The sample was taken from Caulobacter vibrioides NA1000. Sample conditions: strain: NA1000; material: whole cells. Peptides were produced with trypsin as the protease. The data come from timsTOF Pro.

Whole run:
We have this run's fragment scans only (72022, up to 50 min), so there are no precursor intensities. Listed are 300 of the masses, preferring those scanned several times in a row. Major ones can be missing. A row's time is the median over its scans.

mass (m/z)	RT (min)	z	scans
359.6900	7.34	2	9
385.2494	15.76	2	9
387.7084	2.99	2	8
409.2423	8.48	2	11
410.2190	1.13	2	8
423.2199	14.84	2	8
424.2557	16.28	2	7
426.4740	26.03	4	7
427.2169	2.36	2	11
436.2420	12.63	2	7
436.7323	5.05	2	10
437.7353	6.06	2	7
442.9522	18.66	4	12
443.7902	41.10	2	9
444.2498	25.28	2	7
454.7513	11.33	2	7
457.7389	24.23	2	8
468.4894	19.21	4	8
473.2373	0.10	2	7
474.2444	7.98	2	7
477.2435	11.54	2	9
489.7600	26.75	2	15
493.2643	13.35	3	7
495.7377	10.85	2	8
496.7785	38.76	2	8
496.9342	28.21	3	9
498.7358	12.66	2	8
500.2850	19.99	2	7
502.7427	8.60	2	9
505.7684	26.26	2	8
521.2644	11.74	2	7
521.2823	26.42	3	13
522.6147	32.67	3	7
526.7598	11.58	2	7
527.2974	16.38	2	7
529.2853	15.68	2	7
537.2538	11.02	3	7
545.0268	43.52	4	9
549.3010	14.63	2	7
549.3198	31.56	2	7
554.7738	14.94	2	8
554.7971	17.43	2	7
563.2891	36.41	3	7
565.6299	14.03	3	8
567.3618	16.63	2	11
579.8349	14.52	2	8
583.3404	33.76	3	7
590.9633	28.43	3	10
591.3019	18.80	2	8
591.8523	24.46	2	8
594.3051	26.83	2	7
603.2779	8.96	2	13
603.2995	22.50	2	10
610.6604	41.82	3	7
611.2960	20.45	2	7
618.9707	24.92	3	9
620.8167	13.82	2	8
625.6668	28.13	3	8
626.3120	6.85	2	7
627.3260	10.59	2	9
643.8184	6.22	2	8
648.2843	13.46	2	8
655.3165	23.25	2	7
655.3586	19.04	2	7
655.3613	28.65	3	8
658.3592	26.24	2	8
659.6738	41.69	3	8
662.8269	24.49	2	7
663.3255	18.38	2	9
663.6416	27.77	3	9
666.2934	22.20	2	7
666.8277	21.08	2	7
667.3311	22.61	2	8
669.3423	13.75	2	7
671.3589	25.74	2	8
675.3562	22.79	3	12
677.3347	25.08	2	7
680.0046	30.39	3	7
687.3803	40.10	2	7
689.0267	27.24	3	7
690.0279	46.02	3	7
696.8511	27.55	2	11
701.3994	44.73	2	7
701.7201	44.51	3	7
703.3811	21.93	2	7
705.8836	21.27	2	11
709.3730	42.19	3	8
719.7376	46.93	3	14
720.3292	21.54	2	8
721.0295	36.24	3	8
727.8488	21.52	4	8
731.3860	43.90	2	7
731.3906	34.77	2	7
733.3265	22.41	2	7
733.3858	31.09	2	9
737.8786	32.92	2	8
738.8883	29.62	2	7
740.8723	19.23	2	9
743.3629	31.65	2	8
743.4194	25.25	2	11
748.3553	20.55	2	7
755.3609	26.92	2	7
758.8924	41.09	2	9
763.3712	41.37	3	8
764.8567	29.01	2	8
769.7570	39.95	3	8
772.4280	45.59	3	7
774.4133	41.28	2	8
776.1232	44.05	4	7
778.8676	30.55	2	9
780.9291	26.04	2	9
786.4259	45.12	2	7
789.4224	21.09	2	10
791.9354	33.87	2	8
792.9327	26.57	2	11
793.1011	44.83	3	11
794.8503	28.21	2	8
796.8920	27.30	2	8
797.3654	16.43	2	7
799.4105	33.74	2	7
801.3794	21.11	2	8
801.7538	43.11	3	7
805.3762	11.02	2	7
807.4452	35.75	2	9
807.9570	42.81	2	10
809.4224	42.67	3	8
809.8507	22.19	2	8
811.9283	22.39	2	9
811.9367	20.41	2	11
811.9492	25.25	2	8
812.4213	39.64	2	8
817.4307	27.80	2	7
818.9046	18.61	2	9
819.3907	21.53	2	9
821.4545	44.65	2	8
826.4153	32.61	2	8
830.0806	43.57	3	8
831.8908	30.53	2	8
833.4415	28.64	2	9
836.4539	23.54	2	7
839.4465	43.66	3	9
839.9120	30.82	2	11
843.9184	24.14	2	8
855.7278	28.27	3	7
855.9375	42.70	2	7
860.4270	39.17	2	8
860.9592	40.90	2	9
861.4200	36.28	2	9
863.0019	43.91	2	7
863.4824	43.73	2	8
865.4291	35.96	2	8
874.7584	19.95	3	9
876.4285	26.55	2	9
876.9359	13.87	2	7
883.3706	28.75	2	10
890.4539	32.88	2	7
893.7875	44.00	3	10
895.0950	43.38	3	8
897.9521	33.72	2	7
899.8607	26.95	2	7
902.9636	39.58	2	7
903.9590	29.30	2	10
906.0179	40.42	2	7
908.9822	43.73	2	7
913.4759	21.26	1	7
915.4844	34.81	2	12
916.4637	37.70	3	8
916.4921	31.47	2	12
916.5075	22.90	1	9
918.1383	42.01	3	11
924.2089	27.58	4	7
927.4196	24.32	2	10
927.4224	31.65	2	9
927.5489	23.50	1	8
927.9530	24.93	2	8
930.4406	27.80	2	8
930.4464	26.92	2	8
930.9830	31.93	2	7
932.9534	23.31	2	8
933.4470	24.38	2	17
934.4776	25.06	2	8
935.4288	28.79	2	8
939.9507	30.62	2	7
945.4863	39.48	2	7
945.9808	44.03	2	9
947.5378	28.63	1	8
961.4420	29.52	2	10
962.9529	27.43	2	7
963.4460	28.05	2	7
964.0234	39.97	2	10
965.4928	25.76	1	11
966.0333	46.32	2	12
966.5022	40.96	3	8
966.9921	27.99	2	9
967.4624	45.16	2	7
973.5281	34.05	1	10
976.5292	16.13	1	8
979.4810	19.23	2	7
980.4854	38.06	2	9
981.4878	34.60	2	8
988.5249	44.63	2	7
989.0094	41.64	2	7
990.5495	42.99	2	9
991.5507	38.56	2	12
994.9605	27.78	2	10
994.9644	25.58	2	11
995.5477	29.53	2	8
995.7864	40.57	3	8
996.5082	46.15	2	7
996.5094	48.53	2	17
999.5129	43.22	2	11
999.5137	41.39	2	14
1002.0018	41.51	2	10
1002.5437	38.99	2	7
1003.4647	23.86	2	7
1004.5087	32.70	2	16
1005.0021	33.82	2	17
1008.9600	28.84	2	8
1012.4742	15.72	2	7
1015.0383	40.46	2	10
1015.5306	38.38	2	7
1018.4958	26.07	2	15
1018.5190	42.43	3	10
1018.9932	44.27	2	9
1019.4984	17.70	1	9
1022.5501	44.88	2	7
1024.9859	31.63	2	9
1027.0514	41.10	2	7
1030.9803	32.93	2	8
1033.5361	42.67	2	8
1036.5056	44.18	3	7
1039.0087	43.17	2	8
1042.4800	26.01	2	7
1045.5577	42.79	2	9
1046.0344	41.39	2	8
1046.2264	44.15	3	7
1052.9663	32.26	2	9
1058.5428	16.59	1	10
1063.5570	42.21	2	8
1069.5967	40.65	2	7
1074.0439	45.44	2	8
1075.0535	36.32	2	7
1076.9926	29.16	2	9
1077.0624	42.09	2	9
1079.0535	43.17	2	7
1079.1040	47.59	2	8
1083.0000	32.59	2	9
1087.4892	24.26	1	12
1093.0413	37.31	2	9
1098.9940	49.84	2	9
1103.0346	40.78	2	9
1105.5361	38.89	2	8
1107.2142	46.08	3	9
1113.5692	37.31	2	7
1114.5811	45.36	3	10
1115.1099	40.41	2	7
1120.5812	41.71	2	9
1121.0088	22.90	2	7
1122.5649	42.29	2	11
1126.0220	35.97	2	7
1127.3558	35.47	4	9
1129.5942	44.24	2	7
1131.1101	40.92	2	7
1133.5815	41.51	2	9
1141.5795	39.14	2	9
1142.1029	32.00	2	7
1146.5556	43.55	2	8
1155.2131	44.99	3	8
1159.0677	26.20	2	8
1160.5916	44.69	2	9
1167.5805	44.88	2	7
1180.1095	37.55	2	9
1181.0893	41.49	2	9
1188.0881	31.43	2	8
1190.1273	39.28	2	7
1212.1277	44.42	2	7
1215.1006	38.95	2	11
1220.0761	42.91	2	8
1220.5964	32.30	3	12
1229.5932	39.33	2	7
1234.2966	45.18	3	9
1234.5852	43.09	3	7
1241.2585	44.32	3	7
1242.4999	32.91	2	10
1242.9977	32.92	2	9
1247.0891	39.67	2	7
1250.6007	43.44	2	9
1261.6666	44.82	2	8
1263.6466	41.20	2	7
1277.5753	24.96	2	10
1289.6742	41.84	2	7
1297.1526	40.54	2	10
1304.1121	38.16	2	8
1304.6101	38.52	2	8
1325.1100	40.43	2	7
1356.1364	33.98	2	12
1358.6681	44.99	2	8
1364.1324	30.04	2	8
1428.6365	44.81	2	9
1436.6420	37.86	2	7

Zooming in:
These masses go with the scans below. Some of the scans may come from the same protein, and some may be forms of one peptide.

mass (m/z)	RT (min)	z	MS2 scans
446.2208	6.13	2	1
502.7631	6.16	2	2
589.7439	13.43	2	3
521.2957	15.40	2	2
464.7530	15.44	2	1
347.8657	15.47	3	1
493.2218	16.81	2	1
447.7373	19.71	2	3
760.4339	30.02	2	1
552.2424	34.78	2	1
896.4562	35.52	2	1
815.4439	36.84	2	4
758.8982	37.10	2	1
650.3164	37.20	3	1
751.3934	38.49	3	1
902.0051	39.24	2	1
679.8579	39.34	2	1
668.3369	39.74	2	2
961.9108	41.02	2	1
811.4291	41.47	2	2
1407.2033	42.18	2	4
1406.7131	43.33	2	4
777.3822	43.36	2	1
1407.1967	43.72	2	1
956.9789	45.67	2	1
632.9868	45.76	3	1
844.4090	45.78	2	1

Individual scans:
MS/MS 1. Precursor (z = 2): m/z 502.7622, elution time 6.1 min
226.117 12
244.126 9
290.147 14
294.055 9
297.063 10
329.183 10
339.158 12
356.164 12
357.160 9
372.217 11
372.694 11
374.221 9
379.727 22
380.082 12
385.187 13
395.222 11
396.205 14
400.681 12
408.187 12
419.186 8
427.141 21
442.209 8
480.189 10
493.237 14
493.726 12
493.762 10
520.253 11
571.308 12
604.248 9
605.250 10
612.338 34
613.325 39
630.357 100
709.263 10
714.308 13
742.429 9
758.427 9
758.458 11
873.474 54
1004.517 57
Candidates: {"MDKQGVAQK": 0.90}
Assigned peaks: {"630.357": "y6", "758.458": "y7", "379.727": "y7²⁺", "873.474": "y8", "329.183": "y3-NH3", "613.325": "y6-NH3", "357.160": "b3-H2O", "493.762": "p-H2O²⁺", "1004.517": "p"}

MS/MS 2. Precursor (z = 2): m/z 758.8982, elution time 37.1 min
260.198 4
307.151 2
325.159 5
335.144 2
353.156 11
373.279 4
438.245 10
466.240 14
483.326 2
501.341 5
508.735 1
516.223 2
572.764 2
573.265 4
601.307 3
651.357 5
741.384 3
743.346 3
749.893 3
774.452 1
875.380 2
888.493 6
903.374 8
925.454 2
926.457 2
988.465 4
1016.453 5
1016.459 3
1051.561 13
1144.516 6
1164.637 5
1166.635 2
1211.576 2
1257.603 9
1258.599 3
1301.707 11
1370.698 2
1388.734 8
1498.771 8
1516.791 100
Candidates: {"GASHLYNC(+57.02)LQLLK": 0.99}
Assigned peaks: {"260.198": "y2", "373.279": "y3", "501.341": "y4", "774.452": "y6", "888.493": "y7", "1051.561": "y8", "1164.637": "y9", "1301.707": "y10", "651.357": "y10²⁺", "1388.734": "y11", "353.156": "b4", "466.240": "b5", "743.346": "b7", "903.374": "b8", "1016.459": "b9", "508.735": "b9²⁺", "1144.516": "b10", "572.764": "b10²⁺", "1257.603": "b11", "1370.698": "b12", "483.326": "y4-H2O", "335.144": "b4-H2O", "325.159": "a4", "438.245": "a5", "875.380": "a8", "988.465": "a9", "749.893": "p-H2O²⁺", "1516.791": "p", "516.223": "int NC(+57.02)LQ", "1258.599": "b11 isotope"}

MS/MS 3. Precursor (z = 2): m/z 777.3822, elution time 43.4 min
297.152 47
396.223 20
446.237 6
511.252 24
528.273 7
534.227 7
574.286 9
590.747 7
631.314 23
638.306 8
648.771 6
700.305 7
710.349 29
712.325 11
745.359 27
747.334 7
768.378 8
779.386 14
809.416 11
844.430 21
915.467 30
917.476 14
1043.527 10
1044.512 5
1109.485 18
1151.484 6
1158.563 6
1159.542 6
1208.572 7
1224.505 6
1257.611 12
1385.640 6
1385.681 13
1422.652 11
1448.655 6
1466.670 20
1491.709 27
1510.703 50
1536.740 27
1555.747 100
Candidates: {"PAQVDQAVNGGAGVDR": 0.99}
Assigned peaks: {"446.237": "y4", "631.314": "y7", "745.359": "y8", "844.430": "y9", "915.467": "y10", "1043.527": "y11", "1158.563": "y12", "1257.611": "y13", "1385.681": "y14", "297.152": "b3", "396.223": "b4", "511.252": "b5", "710.349": "b7", "809.416": "b8", "768.378": "p-H2O²⁺"}

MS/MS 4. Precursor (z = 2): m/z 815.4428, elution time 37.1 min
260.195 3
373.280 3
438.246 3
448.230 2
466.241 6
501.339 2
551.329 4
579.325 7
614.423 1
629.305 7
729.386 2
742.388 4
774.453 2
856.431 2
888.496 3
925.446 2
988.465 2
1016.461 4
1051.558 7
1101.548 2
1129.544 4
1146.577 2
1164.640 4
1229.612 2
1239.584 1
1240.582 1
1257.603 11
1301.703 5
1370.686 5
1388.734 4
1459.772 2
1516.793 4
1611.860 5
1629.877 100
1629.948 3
Against scan 2, this peptide measures about 113.09 Da heavier. The peaks in common include that scan's y3, y4, y6, y7, y8, y9, y10 and y11. Moved by the same mass: that scan's b4 to 466.241 (b5 here), b5 to 579.325 (b6 here), b7 to 856.431 (b8 here), b8 to 1016.461 (b9 here), b9 to 1129.544 (b10 here).
Candidates: {"IGASHLYNC(+57.02)LQLLK": 0.99}
Assigned peaks: {"260.195": "y2", "373.280": "y3", "501.339": "y4", "614.423": "y5", "774.453": "y6", "888.496": "y7", "1051.558": "y8", "1164.640": "y9", "1301.703": "y10", "1388.734": "y11", "1459.772": "y12", "1516.793": "y13", "466.241": "b5", "579.325": "b6", "742.388": "b7", "856.431": "b8", "1016.461": "b9", "1129.544": "b10", "1257.603": "b11", "629.305": "b11²⁺", "1370.686": "b12", "448.230": "b5-H2O", "1239.584": "b11-H2O", "1240.582": "b11-NH3", "438.246": "a5", "551.329": "a6", "988.465": "a9", "1101.548": "a10", "1229.612": "a11", "1629.877": "p"}

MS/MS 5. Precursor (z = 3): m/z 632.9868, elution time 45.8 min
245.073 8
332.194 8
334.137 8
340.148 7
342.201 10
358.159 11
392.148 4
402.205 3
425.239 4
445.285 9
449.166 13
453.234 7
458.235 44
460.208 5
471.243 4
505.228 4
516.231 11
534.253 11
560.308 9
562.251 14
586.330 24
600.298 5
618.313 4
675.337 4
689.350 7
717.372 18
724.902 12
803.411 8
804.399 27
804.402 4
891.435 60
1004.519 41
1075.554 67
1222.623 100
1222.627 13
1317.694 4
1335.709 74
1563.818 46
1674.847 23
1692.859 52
Candidates: {"GFEDLLFALSSMKPADR": 0.99}
Assigned peaks: {"458.235": "y4", "586.330": "y5", "717.372": "y6", "804.402": "y7", "891.435": "y8", "1004.519": "y9", "1075.554": "y10", "1222.627": "y11", "1335.709": "y12", "724.902": "y13²⁺", "1563.818": "y14", "1692.859": "y15", "334.137": "b3", "449.166": "b4", "562.251": "b5", "675.337": "b6", "1317.694": "y12-H2O", "1674.847": "y15-H2O", "804.399": "b7-H2O", "534.253": "a5", "332.194": "int LFA", "340.148": "int EDL-H2O", "342.201": "int DLL", "358.159": "int EDL", "392.148": "int FED", "471.243": "int EDLL", "505.228": "int FEDL"}

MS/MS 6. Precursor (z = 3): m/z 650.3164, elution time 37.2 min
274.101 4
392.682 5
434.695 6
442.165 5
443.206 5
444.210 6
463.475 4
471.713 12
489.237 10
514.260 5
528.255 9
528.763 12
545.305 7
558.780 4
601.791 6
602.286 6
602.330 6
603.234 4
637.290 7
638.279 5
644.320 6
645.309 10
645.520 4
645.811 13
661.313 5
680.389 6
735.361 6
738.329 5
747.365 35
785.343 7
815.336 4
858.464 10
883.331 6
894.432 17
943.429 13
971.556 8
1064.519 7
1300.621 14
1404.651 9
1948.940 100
Candidates: {"MRPDHFTGLFSDAALDR": 0.99}
Assigned peaks: {"545.305": "y5", "747.365": "y7", "894.432": "y8", "1064.519": "y10", "637.290": "b5", "392.682": "b6²⁺", "443.206": "b7²⁺", "471.713": "b8²⁺", "528.255": "b9²⁺", "601.791": "b10²⁺", "645.309": "b11²⁺", "1404.651": "b12", "738.329": "b13²⁺", "434.695": "b7-NH3²⁺", "644.320": "p-H2O³⁺", "1948.940": "p", "274.101": "int SDA", "645.811": "b11²⁺ isotope"}

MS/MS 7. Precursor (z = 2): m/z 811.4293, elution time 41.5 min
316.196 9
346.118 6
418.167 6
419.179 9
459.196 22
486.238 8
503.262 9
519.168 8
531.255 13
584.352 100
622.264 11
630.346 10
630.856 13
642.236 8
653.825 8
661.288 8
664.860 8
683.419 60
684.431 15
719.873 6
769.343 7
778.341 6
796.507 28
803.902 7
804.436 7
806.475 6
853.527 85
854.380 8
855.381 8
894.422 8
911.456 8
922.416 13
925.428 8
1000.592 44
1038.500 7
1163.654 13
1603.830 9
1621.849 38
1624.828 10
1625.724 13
Candidates: {"LANC(+57.02)YFGIVPNVVR": 0.90}
Assigned peaks: {"584.352": "y5", "683.419": "y6", "796.507": "y7", "853.527": "y8", "1000.592": "y9", "1163.654": "y10", "459.196": "b4", "622.264": "b5", "769.343": "b6", "1038.500": "b9", "653.825": "y11-NH3²⁺", "922.416": "b8-NH3", "1621.849": "p", "346.118": "int ANC(+57.02)"}

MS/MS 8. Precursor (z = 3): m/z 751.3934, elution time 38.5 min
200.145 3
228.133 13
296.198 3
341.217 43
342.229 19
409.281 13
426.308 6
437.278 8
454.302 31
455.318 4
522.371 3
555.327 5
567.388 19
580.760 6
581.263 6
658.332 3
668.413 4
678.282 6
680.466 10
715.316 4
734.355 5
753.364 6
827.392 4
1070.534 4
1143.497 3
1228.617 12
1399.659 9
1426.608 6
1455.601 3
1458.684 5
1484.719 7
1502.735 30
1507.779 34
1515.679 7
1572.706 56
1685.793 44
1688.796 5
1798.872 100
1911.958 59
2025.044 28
Candidates: {"LNIIIIGDGDC(+57.02)REDLSHLAK": 0.90}
Assigned peaks: {"555.327": "y5", "668.413": "y6", "1228.617": "y10", "1515.679": "y13", "1572.706": "y14", "1685.793": "y15", "1798.872": "y16", "1911.958": "y17", "2025.044": "y18", "228.133": "b2", "341.217": "b3", "454.302": "b4", "567.388": "b5", "680.466": "b6", "437.278": "b4-NH3", "426.308": "a4"}

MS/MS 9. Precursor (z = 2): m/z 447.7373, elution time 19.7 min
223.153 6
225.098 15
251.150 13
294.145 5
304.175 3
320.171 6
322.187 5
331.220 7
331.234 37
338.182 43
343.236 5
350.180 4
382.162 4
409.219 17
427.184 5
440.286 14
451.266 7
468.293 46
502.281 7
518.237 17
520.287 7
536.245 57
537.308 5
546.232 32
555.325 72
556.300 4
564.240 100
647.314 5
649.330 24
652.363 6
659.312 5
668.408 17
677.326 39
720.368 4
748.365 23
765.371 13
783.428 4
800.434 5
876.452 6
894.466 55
Candidates: {"(-18.01)-EDLSHLAK": 0.85}
Assigned peaks: {"331.234": "y3", "468.293": "y4", "555.325": "y5", "668.408": "y6", "783.428": "y7", "427.184": "b4", "564.240": "b5", "677.326": "b6", "748.365": "b7", "451.266": "y4-NH3", "537.308": "y5-H2O", "546.232": "b5-H2O", "659.312": "b6-H2O", "536.245": "a5", "649.330": "a6", "720.368": "a7", "894.466": "p", "225.098": "int SH", "251.150": "int HL", "320.171": "int LSH-H2O", "322.187": "int HLA", "338.182": "int LSH", "409.219": "int SHLA"}

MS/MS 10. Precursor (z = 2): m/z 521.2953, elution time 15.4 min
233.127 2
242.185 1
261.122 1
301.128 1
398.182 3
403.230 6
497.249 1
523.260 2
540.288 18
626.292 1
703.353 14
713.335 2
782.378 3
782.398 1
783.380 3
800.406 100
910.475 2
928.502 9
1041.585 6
Candidates: {"LKPYHVER": 0.99}
Assigned peaks: {"403.230": "y3", "540.288": "y4", "703.353": "y5", "800.406": "y6", "928.502": "y7", "242.185": "b2", "523.260": "y4-NH3", "782.398": "y6-H2O", "783.380": "y6-NH3", "1041.585": "p", "233.127": "int PY-CO", "261.122": "int PY", "301.128": "int YH", "398.182": "int PYH", "497.249": "int PYHV", "626.292": "int PYHVE"}

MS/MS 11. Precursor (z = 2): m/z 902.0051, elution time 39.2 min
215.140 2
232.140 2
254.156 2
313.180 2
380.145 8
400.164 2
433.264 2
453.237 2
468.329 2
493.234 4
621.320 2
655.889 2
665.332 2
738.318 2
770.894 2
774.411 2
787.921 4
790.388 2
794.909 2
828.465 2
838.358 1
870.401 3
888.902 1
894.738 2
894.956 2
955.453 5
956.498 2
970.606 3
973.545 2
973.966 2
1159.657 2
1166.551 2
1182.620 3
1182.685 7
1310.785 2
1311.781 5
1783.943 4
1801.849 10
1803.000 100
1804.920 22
Candidates: {"SQ(+0.98)YIKPDLVNVVTLGR": 0.65}
Assigned peaks: {"232.140": "y2", "970.606": "y9", "1182.685": "y11", "1310.785": "y12", "655.889": "y12²⁺", "380.145": "b3", "493.234": "b4", "621.320": "b5", "1803.000": "p"}

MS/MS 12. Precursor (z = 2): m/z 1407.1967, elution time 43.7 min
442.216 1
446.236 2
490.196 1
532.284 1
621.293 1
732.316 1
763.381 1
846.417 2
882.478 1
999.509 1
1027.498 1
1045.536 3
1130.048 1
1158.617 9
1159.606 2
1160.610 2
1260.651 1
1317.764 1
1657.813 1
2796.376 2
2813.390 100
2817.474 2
Candidates: {"YNPDIEITVITPAQVDQAVN(+0.98)GGAGVDR": 0.40, "YNPDIEITVITPAQ(+0.98)VDQAVNGGAGVDR": 0.05, "YNPDIEITVITPAQVDQ(+0.98)AVNGGAGVDR": 0.05}
Localization is not certain.
Assigned peaks, assuming the first: {"446.236": "y4", "490.196": "b4", "732.316": "b6", "1045.536": "b9", "1158.617": "b10", "621.293": "y13-NH3²⁺", "1027.498": "b9-H2O"}

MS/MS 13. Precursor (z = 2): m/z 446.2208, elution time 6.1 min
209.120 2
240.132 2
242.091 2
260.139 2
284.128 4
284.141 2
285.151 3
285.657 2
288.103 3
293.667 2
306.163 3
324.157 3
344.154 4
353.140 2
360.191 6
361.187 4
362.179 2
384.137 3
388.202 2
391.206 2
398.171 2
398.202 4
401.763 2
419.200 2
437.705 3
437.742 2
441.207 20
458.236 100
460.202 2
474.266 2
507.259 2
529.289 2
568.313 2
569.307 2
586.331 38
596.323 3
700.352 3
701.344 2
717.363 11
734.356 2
Relative to scan 5, this peptide measures about 1005.51 Da lighter. Shared peaks include that scan's y4, y5 and y6.
Candidates: {"SSMKPADR": 0.98}
Assigned peaks: {"361.187": "y3", "458.236": "y4", "586.331": "y5", "293.667": "y5²⁺", "717.363": "y6", "344.154": "y3-NH3", "441.207": "y4-NH3", "568.313": "y5-H2O", "569.307": "y5-NH3", "285.151": "y5-NH3²⁺", "700.352": "y6-NH3", "288.103": "b3-H2O", "437.705": "p-NH3²⁺"}

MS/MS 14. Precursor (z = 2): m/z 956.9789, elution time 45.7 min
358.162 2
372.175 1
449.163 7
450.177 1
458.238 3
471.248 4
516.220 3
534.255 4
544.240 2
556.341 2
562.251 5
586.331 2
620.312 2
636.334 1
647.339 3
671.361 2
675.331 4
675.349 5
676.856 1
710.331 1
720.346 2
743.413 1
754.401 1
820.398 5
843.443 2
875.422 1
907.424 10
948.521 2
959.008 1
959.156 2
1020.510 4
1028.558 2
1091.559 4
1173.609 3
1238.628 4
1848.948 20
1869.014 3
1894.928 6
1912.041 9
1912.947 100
Compared with scan 5, this peptide measures about 16.00 Da heavier. Recurring here: scan 5's b4, b5, b6, y4 and y5. Moved by the same mass: scan 5's y7 to 820.398, y8 to 907.424, y9 to 1020.510, y10 to 1091.559, y11 to 1238.628.
Candidates: {"GFEDLLFALSSM(+15.99)KPADR": 0.99}
Assigned peaks: {"458.238": "y4", "586.331": "y5", "820.398": "y7", "907.424": "y8", "1020.510": "y9", "1091.559": "y10", "1238.628": "y11", "449.163": "b4", "562.251": "b5", "675.331": "b6", "544.240": "b5-H2O", "875.422": "b8-H2O", "534.255": "a5", "647.339": "a6", "1912.947": "p", "358.162": "int EDL", "471.248": "int EDLL"}

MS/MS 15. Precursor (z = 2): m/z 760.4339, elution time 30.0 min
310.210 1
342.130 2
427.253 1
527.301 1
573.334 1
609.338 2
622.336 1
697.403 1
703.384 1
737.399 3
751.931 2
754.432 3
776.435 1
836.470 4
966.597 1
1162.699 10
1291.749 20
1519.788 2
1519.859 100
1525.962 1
Candidates: {"LDEPVIVGAPTRPR": 0.90}
Assigned peaks: {"697.403": "y6", "754.432": "y7", "427.253": "y8²⁺", "966.597": "y9", "1162.699": "y11", "1291.749": "y12", "609.338": "y5-NH3", "737.399": "y7-NH3", "836.470": "y8-NH3", "573.334": "y11-NH3²⁺", "751.931": "p-NH3²⁺", "1519.859": "p", "310.210": "int PVI", "342.130": "int DEP"}

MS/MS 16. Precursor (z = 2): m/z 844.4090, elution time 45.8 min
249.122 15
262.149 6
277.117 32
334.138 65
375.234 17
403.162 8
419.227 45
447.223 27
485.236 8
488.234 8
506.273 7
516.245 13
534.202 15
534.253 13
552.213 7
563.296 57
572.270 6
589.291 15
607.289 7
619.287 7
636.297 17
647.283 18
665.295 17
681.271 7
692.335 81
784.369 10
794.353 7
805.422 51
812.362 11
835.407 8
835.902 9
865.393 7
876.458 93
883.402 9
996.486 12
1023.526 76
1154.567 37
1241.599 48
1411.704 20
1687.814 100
Candidates: {"FEGLSMFAIEGMLSR": 0.99}
Assigned peaks: {"262.149": "y2", "375.234": "y3", "506.273": "y4", "563.296": "y5", "692.335": "y6", "805.422": "y7", "876.458": "y8", "1023.526": "y9", "1154.567": "y10", "1241.599": "y11", "1411.704": "y13", "277.117": "b2", "334.138": "b3", "447.223": "b4", "534.253": "b5", "665.295": "b6", "812.362": "b7", "883.402": "b8", "996.486": "b9", "516.245": "b5-H2O", "647.283": "b6-H2O", "794.353": "b7-H2O", "865.393": "b8-H2O", "249.122": "a2", "419.227": "a4", "784.369": "a7", "835.407": "p-H2O²⁺", "835.902": "p-NH3²⁺", "1687.814": "p"}

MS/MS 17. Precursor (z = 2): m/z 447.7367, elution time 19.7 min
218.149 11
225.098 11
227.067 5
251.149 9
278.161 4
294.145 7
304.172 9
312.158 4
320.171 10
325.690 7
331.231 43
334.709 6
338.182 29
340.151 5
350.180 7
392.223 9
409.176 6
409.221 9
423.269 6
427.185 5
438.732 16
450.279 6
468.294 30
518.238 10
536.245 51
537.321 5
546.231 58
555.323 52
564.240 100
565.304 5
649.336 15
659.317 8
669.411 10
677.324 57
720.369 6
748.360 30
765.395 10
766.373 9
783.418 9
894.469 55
Same precursor as scan 9 and at about the same time. Shared peaks include that scan's b4, b5, b6, b7, y3, y4 and y5.
Candidates: {"(-18.01)-EDLSHLAK": 0.90}
Assigned peaks: {"218.149": "y2", "331.231": "y3", "468.294": "y4", "555.323": "y5", "278.161": "y5²⁺", "334.709": "y6²⁺", "392.223": "y7²⁺", "227.067": "b2", "340.151": "b3", "427.185": "b4", "564.240": "b5", "677.324": "b6", "748.360": "b7", "450.279": "y4-H2O", "537.321": "y5-H2O", "409.176": "b4-H2O", "546.231": "b5-H2O", "659.317": "b6-H2O", "312.158": "a3", "536.245": "a5", "720.369": "a7", "438.732": "p-H2O²⁺", "894.469": "p", "225.098": "int SH", "251.149": "int HL", "320.171": "int LSH-H2O", "338.182": "int LSH", "409.221": "int SHLA"}

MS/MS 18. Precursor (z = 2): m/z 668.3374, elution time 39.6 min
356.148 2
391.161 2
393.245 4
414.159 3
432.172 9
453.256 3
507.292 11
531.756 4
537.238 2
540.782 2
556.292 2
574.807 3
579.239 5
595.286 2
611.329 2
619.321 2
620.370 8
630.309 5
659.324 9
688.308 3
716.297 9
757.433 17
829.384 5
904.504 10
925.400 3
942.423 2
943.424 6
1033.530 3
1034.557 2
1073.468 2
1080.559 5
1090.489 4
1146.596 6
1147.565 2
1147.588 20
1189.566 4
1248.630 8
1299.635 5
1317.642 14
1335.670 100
Candidates: {"STNEFHLNFVK": 0.99}
Assigned peaks: {"393.245": "y3", "507.292": "y4", "620.370": "y5", "757.433": "y6", "904.504": "y7", "1033.530": "y8", "1147.588": "y9", "1248.630": "y10", "432.172": "b4", "579.239": "b5", "716.297": "b6", "829.384": "b7", "943.424": "b8", "1090.489": "b9", "1189.566": "b10", "595.286": "b10²⁺", "414.159": "b4-H2O", "925.400": "b8-H2O", "1073.468": "b9-NH3", "537.238": "b9-NH3²⁺", "688.308": "a6", "659.324": "p-H2O²⁺", "1335.670": "p", "391.161": "int NEF"}

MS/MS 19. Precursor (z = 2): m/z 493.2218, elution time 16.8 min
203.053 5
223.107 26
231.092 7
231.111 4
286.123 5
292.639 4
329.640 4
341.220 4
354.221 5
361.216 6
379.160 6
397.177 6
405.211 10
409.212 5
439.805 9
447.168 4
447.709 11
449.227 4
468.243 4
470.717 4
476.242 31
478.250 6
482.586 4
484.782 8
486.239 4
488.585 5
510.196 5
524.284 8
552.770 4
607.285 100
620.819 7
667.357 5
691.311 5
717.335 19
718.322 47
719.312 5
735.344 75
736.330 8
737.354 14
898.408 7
Candidates: {"SYQMATER": 0.99}
Assigned peaks: {"405.211": "y3", "476.242": "y4", "607.285": "y5", "735.344": "y6", "898.408": "y7", "379.160": "b3", "510.196": "b4", "717.335": "y6-H2O", "718.322": "y6-NH3", "223.107": "a2"}

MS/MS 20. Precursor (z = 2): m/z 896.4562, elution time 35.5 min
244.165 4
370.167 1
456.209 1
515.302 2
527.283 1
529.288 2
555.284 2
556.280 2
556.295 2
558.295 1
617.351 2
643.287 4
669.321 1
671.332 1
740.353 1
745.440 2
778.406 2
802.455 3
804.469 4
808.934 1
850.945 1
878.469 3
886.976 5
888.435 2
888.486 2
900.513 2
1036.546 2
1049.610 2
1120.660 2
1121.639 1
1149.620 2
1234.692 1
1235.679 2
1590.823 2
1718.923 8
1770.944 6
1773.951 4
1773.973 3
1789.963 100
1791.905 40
Candidates: {"SNPAC(+57.02)LISAVTYRDPK": 0.90}
Assigned peaks: {"244.165": "y2", "515.302": "y4", "878.469": "y7", "1036.546": "y9", "1149.620": "y10", "1590.823": "y14", "370.167": "b4", "643.287": "b6", "1791.905": "p"}

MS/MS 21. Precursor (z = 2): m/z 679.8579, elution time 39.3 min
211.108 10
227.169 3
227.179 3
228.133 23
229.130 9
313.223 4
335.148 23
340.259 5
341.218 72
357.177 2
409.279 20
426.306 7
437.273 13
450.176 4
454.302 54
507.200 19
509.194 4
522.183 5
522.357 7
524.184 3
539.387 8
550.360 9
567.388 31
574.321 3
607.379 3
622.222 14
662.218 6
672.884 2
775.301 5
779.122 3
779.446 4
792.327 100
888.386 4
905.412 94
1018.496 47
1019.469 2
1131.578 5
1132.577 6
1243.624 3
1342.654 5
Compared with scan 8, this peptide measures about 893.46 Da lighter. Shared peaks include scan 8's b2, b3, b4 and b5. Moved by the same mass: scan 8's y13 to 622.222 (y5 here), y15 to 792.327 (y7 here), y16 to 905.412 (y8 here), y17 to 1018.496 (y9 here), y18 to 1131.578 (y10 here).
Candidates: {"LNIIIIGDGDC(+57.02)R": 0.99}
Assigned peaks: {"335.148": "y2", "450.176": "y3", "507.200": "y4", "622.222": "y5", "792.327": "y7", "905.412": "y8", "1018.496": "y9", "1131.578": "y10", "228.133": "b2", "341.218": "b3", "454.302": "b4", "567.388": "b5", "662.218": "y6-NH3", "775.301": "y7-NH3", "888.386": "y8-NH3", "211.108": "b2-NH3", "437.273": "b4-NH3", "550.360": "b5-NH3", "313.223": "a3", "426.306": "a4", "539.387": "a5", "340.259": "int III", "1132.577": "y10 isotope"}

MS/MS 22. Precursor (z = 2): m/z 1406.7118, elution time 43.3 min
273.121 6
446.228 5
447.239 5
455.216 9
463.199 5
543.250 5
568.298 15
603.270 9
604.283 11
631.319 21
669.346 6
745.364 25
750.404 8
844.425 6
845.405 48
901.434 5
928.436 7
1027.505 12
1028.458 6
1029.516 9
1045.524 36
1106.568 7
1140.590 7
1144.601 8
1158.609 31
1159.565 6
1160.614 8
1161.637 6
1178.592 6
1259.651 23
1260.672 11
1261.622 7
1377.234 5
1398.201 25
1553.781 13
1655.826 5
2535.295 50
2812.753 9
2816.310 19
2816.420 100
Relative to scan 3, the neutral mass is about 1258.66 Da heavier. Shared peaks include scan 3's y4, y7, y8 and y9.
Candidates: {"YNPDIEITVITPAQVDQAVNGGAGVDR": 0.90}
Assigned peaks: {"446.228": "y4", "631.319": "y7", "745.364": "y8", "844.425": "y9", "1553.781": "y16", "2535.295": "y25", "603.270": "b5", "845.405": "b7", "1045.524": "b9", "1158.609": "b10", "1259.651": "b11", "273.121": "y2-NH3", "928.436": "b8-H2O", "1027.505": "b9-H2O", "1140.590": "b10-H2O", "1398.201": "p-NH3²⁺", "455.216": "int PDIE", "568.298": "int PDIEI", "669.346": "int PDIEIT"}

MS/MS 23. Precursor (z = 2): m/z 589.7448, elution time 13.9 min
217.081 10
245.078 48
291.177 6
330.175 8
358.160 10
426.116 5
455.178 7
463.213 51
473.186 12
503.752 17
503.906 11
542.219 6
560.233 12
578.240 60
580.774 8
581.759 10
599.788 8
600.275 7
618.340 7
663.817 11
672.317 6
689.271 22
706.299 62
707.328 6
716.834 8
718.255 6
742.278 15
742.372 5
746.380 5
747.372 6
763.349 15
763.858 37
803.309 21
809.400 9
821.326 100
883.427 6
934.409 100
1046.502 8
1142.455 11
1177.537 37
Candidates: {"DELDQN(+0.98)GDGSK": 0.99}
Assigned peaks: {"463.213": "y5", "578.240": "y6", "706.299": "y7", "821.326": "y8", "934.409": "y9", "245.078": "b2", "358.160": "b3", "473.186": "b4", "560.233": "y6-H2O", "689.271": "y7-NH3", "803.309": "y8-H2O", "455.178": "b4-H2O", "217.081": "a2"}

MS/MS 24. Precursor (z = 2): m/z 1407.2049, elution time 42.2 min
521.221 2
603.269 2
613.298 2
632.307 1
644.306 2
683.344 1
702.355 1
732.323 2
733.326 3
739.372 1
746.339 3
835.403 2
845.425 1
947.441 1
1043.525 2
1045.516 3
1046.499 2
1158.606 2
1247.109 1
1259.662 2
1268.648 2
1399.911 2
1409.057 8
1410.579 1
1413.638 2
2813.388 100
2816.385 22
Candidates: {"YNPDIEITVITPAQVDQAVN(+0.98)GGAGVDR": 0.35}
Assigned peaks: {"746.339": "y8", "845.425": "y9", "1268.648": "y25²⁺", "603.269": "b5", "732.323": "b6", "1045.516": "b9", "1158.606": "b10", "1259.662": "b11", "613.298": "y7-H2O", "2813.388": "p"}

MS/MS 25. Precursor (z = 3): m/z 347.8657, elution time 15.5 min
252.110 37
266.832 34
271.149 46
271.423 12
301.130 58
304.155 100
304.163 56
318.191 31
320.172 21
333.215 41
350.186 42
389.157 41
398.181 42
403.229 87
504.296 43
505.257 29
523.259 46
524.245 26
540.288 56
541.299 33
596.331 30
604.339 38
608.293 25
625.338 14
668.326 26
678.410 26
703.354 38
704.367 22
Same neutral mass as scan 10, in a different charge state and at about the same time. The peaks in common include that scan's y3, y4 and y5.
Candidates: {"LKPYHVER": 0.98}
Assigned peaks: {"304.163": "y2", "403.229": "y3", "540.288": "y4", "703.354": "y5", "523.259": "y4-NH3", "398.181": "int PYH"}

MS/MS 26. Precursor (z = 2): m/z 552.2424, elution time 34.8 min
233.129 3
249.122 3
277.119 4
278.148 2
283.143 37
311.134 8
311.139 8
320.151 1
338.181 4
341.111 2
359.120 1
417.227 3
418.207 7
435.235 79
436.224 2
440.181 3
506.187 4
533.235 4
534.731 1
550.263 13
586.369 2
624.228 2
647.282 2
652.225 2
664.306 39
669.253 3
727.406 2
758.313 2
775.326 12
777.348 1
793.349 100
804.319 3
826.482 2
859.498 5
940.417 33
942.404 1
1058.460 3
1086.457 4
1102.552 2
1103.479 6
Candidates: {"YFENDPYR": 0.99}
Assigned peaks: {"338.181": "y2", "435.235": "y3", "550.263": "y4", "664.306": "y5", "793.349": "y6", "940.417": "y7", "311.139": "b2", "440.181": "b3", "669.253": "b5", "417.227": "y3-H2O", "418.207": "y3-NH3", "533.235": "y4-NH3", "647.282": "y5-NH3", "652.225": "b5-NH3", "283.143": "a2", "1103.479": "p", "249.122": "int FE-CO", "277.119": "int FE", "341.111": "int END-H2O", "359.120": "int END", "506.187": "int FEND"}

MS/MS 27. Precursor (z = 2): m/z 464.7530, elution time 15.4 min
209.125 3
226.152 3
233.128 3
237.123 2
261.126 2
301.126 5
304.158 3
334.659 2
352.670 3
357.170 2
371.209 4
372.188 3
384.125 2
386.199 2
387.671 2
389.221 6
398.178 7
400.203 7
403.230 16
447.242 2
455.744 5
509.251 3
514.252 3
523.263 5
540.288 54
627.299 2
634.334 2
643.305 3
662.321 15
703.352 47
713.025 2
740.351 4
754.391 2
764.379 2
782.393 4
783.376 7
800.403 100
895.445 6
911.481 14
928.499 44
Relative to scan 25, the neutral mass is about 113.08 Da lighter. Recurring here: that scan's y2, y3, y4 and y5.
Candidates: {"KPYHVER": 0.99}
Assigned peaks: {"304.158": "y2", "403.230": "y3", "540.288": "y4", "703.352": "y5", "800.403": "y6", "226.152": "b2", "389.221": "b3", "754.391": "b6", "386.199": "y3-NH3", "523.263": "y4-NH3", "782.393": "y6-H2O", "783.376": "y6-NH3", "209.125": "b2-NH3", "371.209": "b3-H2O", "372.188": "b3-NH3", "509.251": "b4-NH3", "455.744": "p-H2O²⁺", "928.499": "p", "301.126": "int YH", "398.178": "int PYH"}

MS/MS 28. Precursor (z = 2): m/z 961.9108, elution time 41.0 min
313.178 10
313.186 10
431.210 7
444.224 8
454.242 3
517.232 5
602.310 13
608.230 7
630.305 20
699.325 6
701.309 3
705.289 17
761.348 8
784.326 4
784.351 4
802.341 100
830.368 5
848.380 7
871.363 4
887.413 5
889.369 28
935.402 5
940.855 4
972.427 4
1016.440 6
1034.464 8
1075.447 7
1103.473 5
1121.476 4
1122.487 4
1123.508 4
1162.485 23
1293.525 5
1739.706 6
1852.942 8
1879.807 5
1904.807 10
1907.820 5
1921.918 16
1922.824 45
Candidates: {"LAQMWMSWSPPGDC(+57.02)EK": 0.99}
Assigned peaks: {"608.230": "y5", "705.289": "y6", "802.341": "y7", "889.369": "y8", "1075.447": "y9", "1162.485": "y10", "1293.525": "y11", "313.186": "b3", "444.224": "b4", "630.305": "b5", "761.348": "b6", "848.380": "b7", "1034.464": "b8", "1121.476": "b9", "784.326": "y7-H2O", "871.363": "y8-H2O", "830.368": "b7-H2O", "1016.440": "b8-H2O", "1103.473": "b9-H2O", "602.310": "a5", "1922.824": "p", "1122.487": "b9 isotope"}

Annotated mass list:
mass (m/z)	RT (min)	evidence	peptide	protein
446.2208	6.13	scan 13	SSMKPADR	Glycosyltransferase (A0A0H3C5G9)
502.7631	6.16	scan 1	MDKQGVAQK	Glycosyltransferase (A0A0H3C5G9)
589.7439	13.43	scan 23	DELDQN(+0.98)GDGSK	Glycosyltransferase (A0A0H3C5G9)
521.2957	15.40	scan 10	LKPYHVER	Glycosyltransferase (A0A0H3C5G9)
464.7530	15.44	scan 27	KPYHVER	Glycosyltransferase (A0A0H3C5G9)
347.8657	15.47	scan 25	LKPYHVER	Glycosyltransferase (A0A0H3C5G9)
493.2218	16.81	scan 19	SYQMATER	Glycosyltransferase (A0A0H3C5G9)
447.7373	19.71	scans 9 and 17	(-18.01)-EDLSHLAK	Glycosyltransferase (A0A0H3C5G9)
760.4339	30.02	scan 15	LDEPVIVGAPTRPR	Uncharacterized protein (A0A0H3CC50)
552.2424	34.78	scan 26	YFENDPYR	Glycosyltransferase (A0A0H3C5G9)
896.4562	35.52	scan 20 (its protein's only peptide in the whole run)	SNPAC(+57.02)LISAVTYRDPK	Glyoxalase family protein (A0A0H3C7N5) (rests on one peptide)
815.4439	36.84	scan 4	IGASHLYNC(+57.02)LQLLK	Glycosyltransferase (A0A0H3C5G9)
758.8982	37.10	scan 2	GASHLYNC(+57.02)LQLLK	Glycosyltransferase (A0A0H3C5G9)
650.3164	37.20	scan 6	MRPDHFTGLFSDAALDR	Uncharacterized protein (A0A0H3CC50)
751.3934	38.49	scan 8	LNIIIIGDGDC(+57.02)REDLSHLAK	Glycosyltransferase (A0A0H3C5G9)
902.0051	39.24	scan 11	SQ(+0.98)YIKPDLVNVVTLGR (uncertain)	Glycosyltransferase (A0A0H3C5G9), if the peptide is right
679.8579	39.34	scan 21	LNIIIIGDGDC(+57.02)R	Glycosyltransferase (A0A0H3C5G9)
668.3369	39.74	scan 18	STNEFHLNFVK	Glycosyltransferase (A0A0H3C5G9)
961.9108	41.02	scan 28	LAQMWMSWSPPGDC(+57.02)EK	Uncharacterized protein (A0A0H3C9A3)
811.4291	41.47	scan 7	LANC(+57.02)YFGIVPNVVR	Glycosyltransferase (A0A0H3C5G9)
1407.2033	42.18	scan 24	YNPDIEITVITPAQVDQAVN(+0.98)GGAGVDR (only a guess)	Glycosyltransferase (A0A0H3C5G9), if the peptide is right
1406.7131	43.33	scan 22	YNPDIEITVITPAQVDQAVNGGAGVDR	Glycosyltransferase (A0A0H3C5G9)
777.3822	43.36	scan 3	PAQVDQAVNGGAGVDR	Glycosyltransferase (A0A0H3C5G9)
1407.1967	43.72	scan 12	YNPDIEITVITPAQVDQAVN(+0.98)GGAGVDR (only a guess)	Glycosyltransferase (A0A0H3C5G9), if the peptide is right
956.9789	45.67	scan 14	GFEDLLFALSSM(+15.99)KPADR	Glycosyltransferase (A0A0H3C5G9)
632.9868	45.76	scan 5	GFEDLLFALSSMKPADR	Glycosyltransferase (A0A0H3C5G9)
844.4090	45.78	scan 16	FEGLSMFAIEGMLSR	Glycosyltransferase (A0A0H3C5G9)

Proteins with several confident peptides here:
- Scans 1, 2, 3, 4, 5, 7, 8, 9, 10, 13, 14, 16, 17, 18, 19, 21, 22, 23, 25, 26 and 27: 18 peptides of Glycosyltransferase (CCNA_00466, A0A0H3C5G9). These scans cover residues 31-57, 63-70, 174-184, 187-219, 236-261, 264-283, 317-331, 383-390 and 399-412 of its 414 residues. Scans 11, 12 and 24 may belong here too.
- Scans 6 and 15: 2 peptides of Uncharacterized protein (CCNA_02452, A0A0H3CC50). These scans cover residues 1-17 and 149-162 of its 165 residues.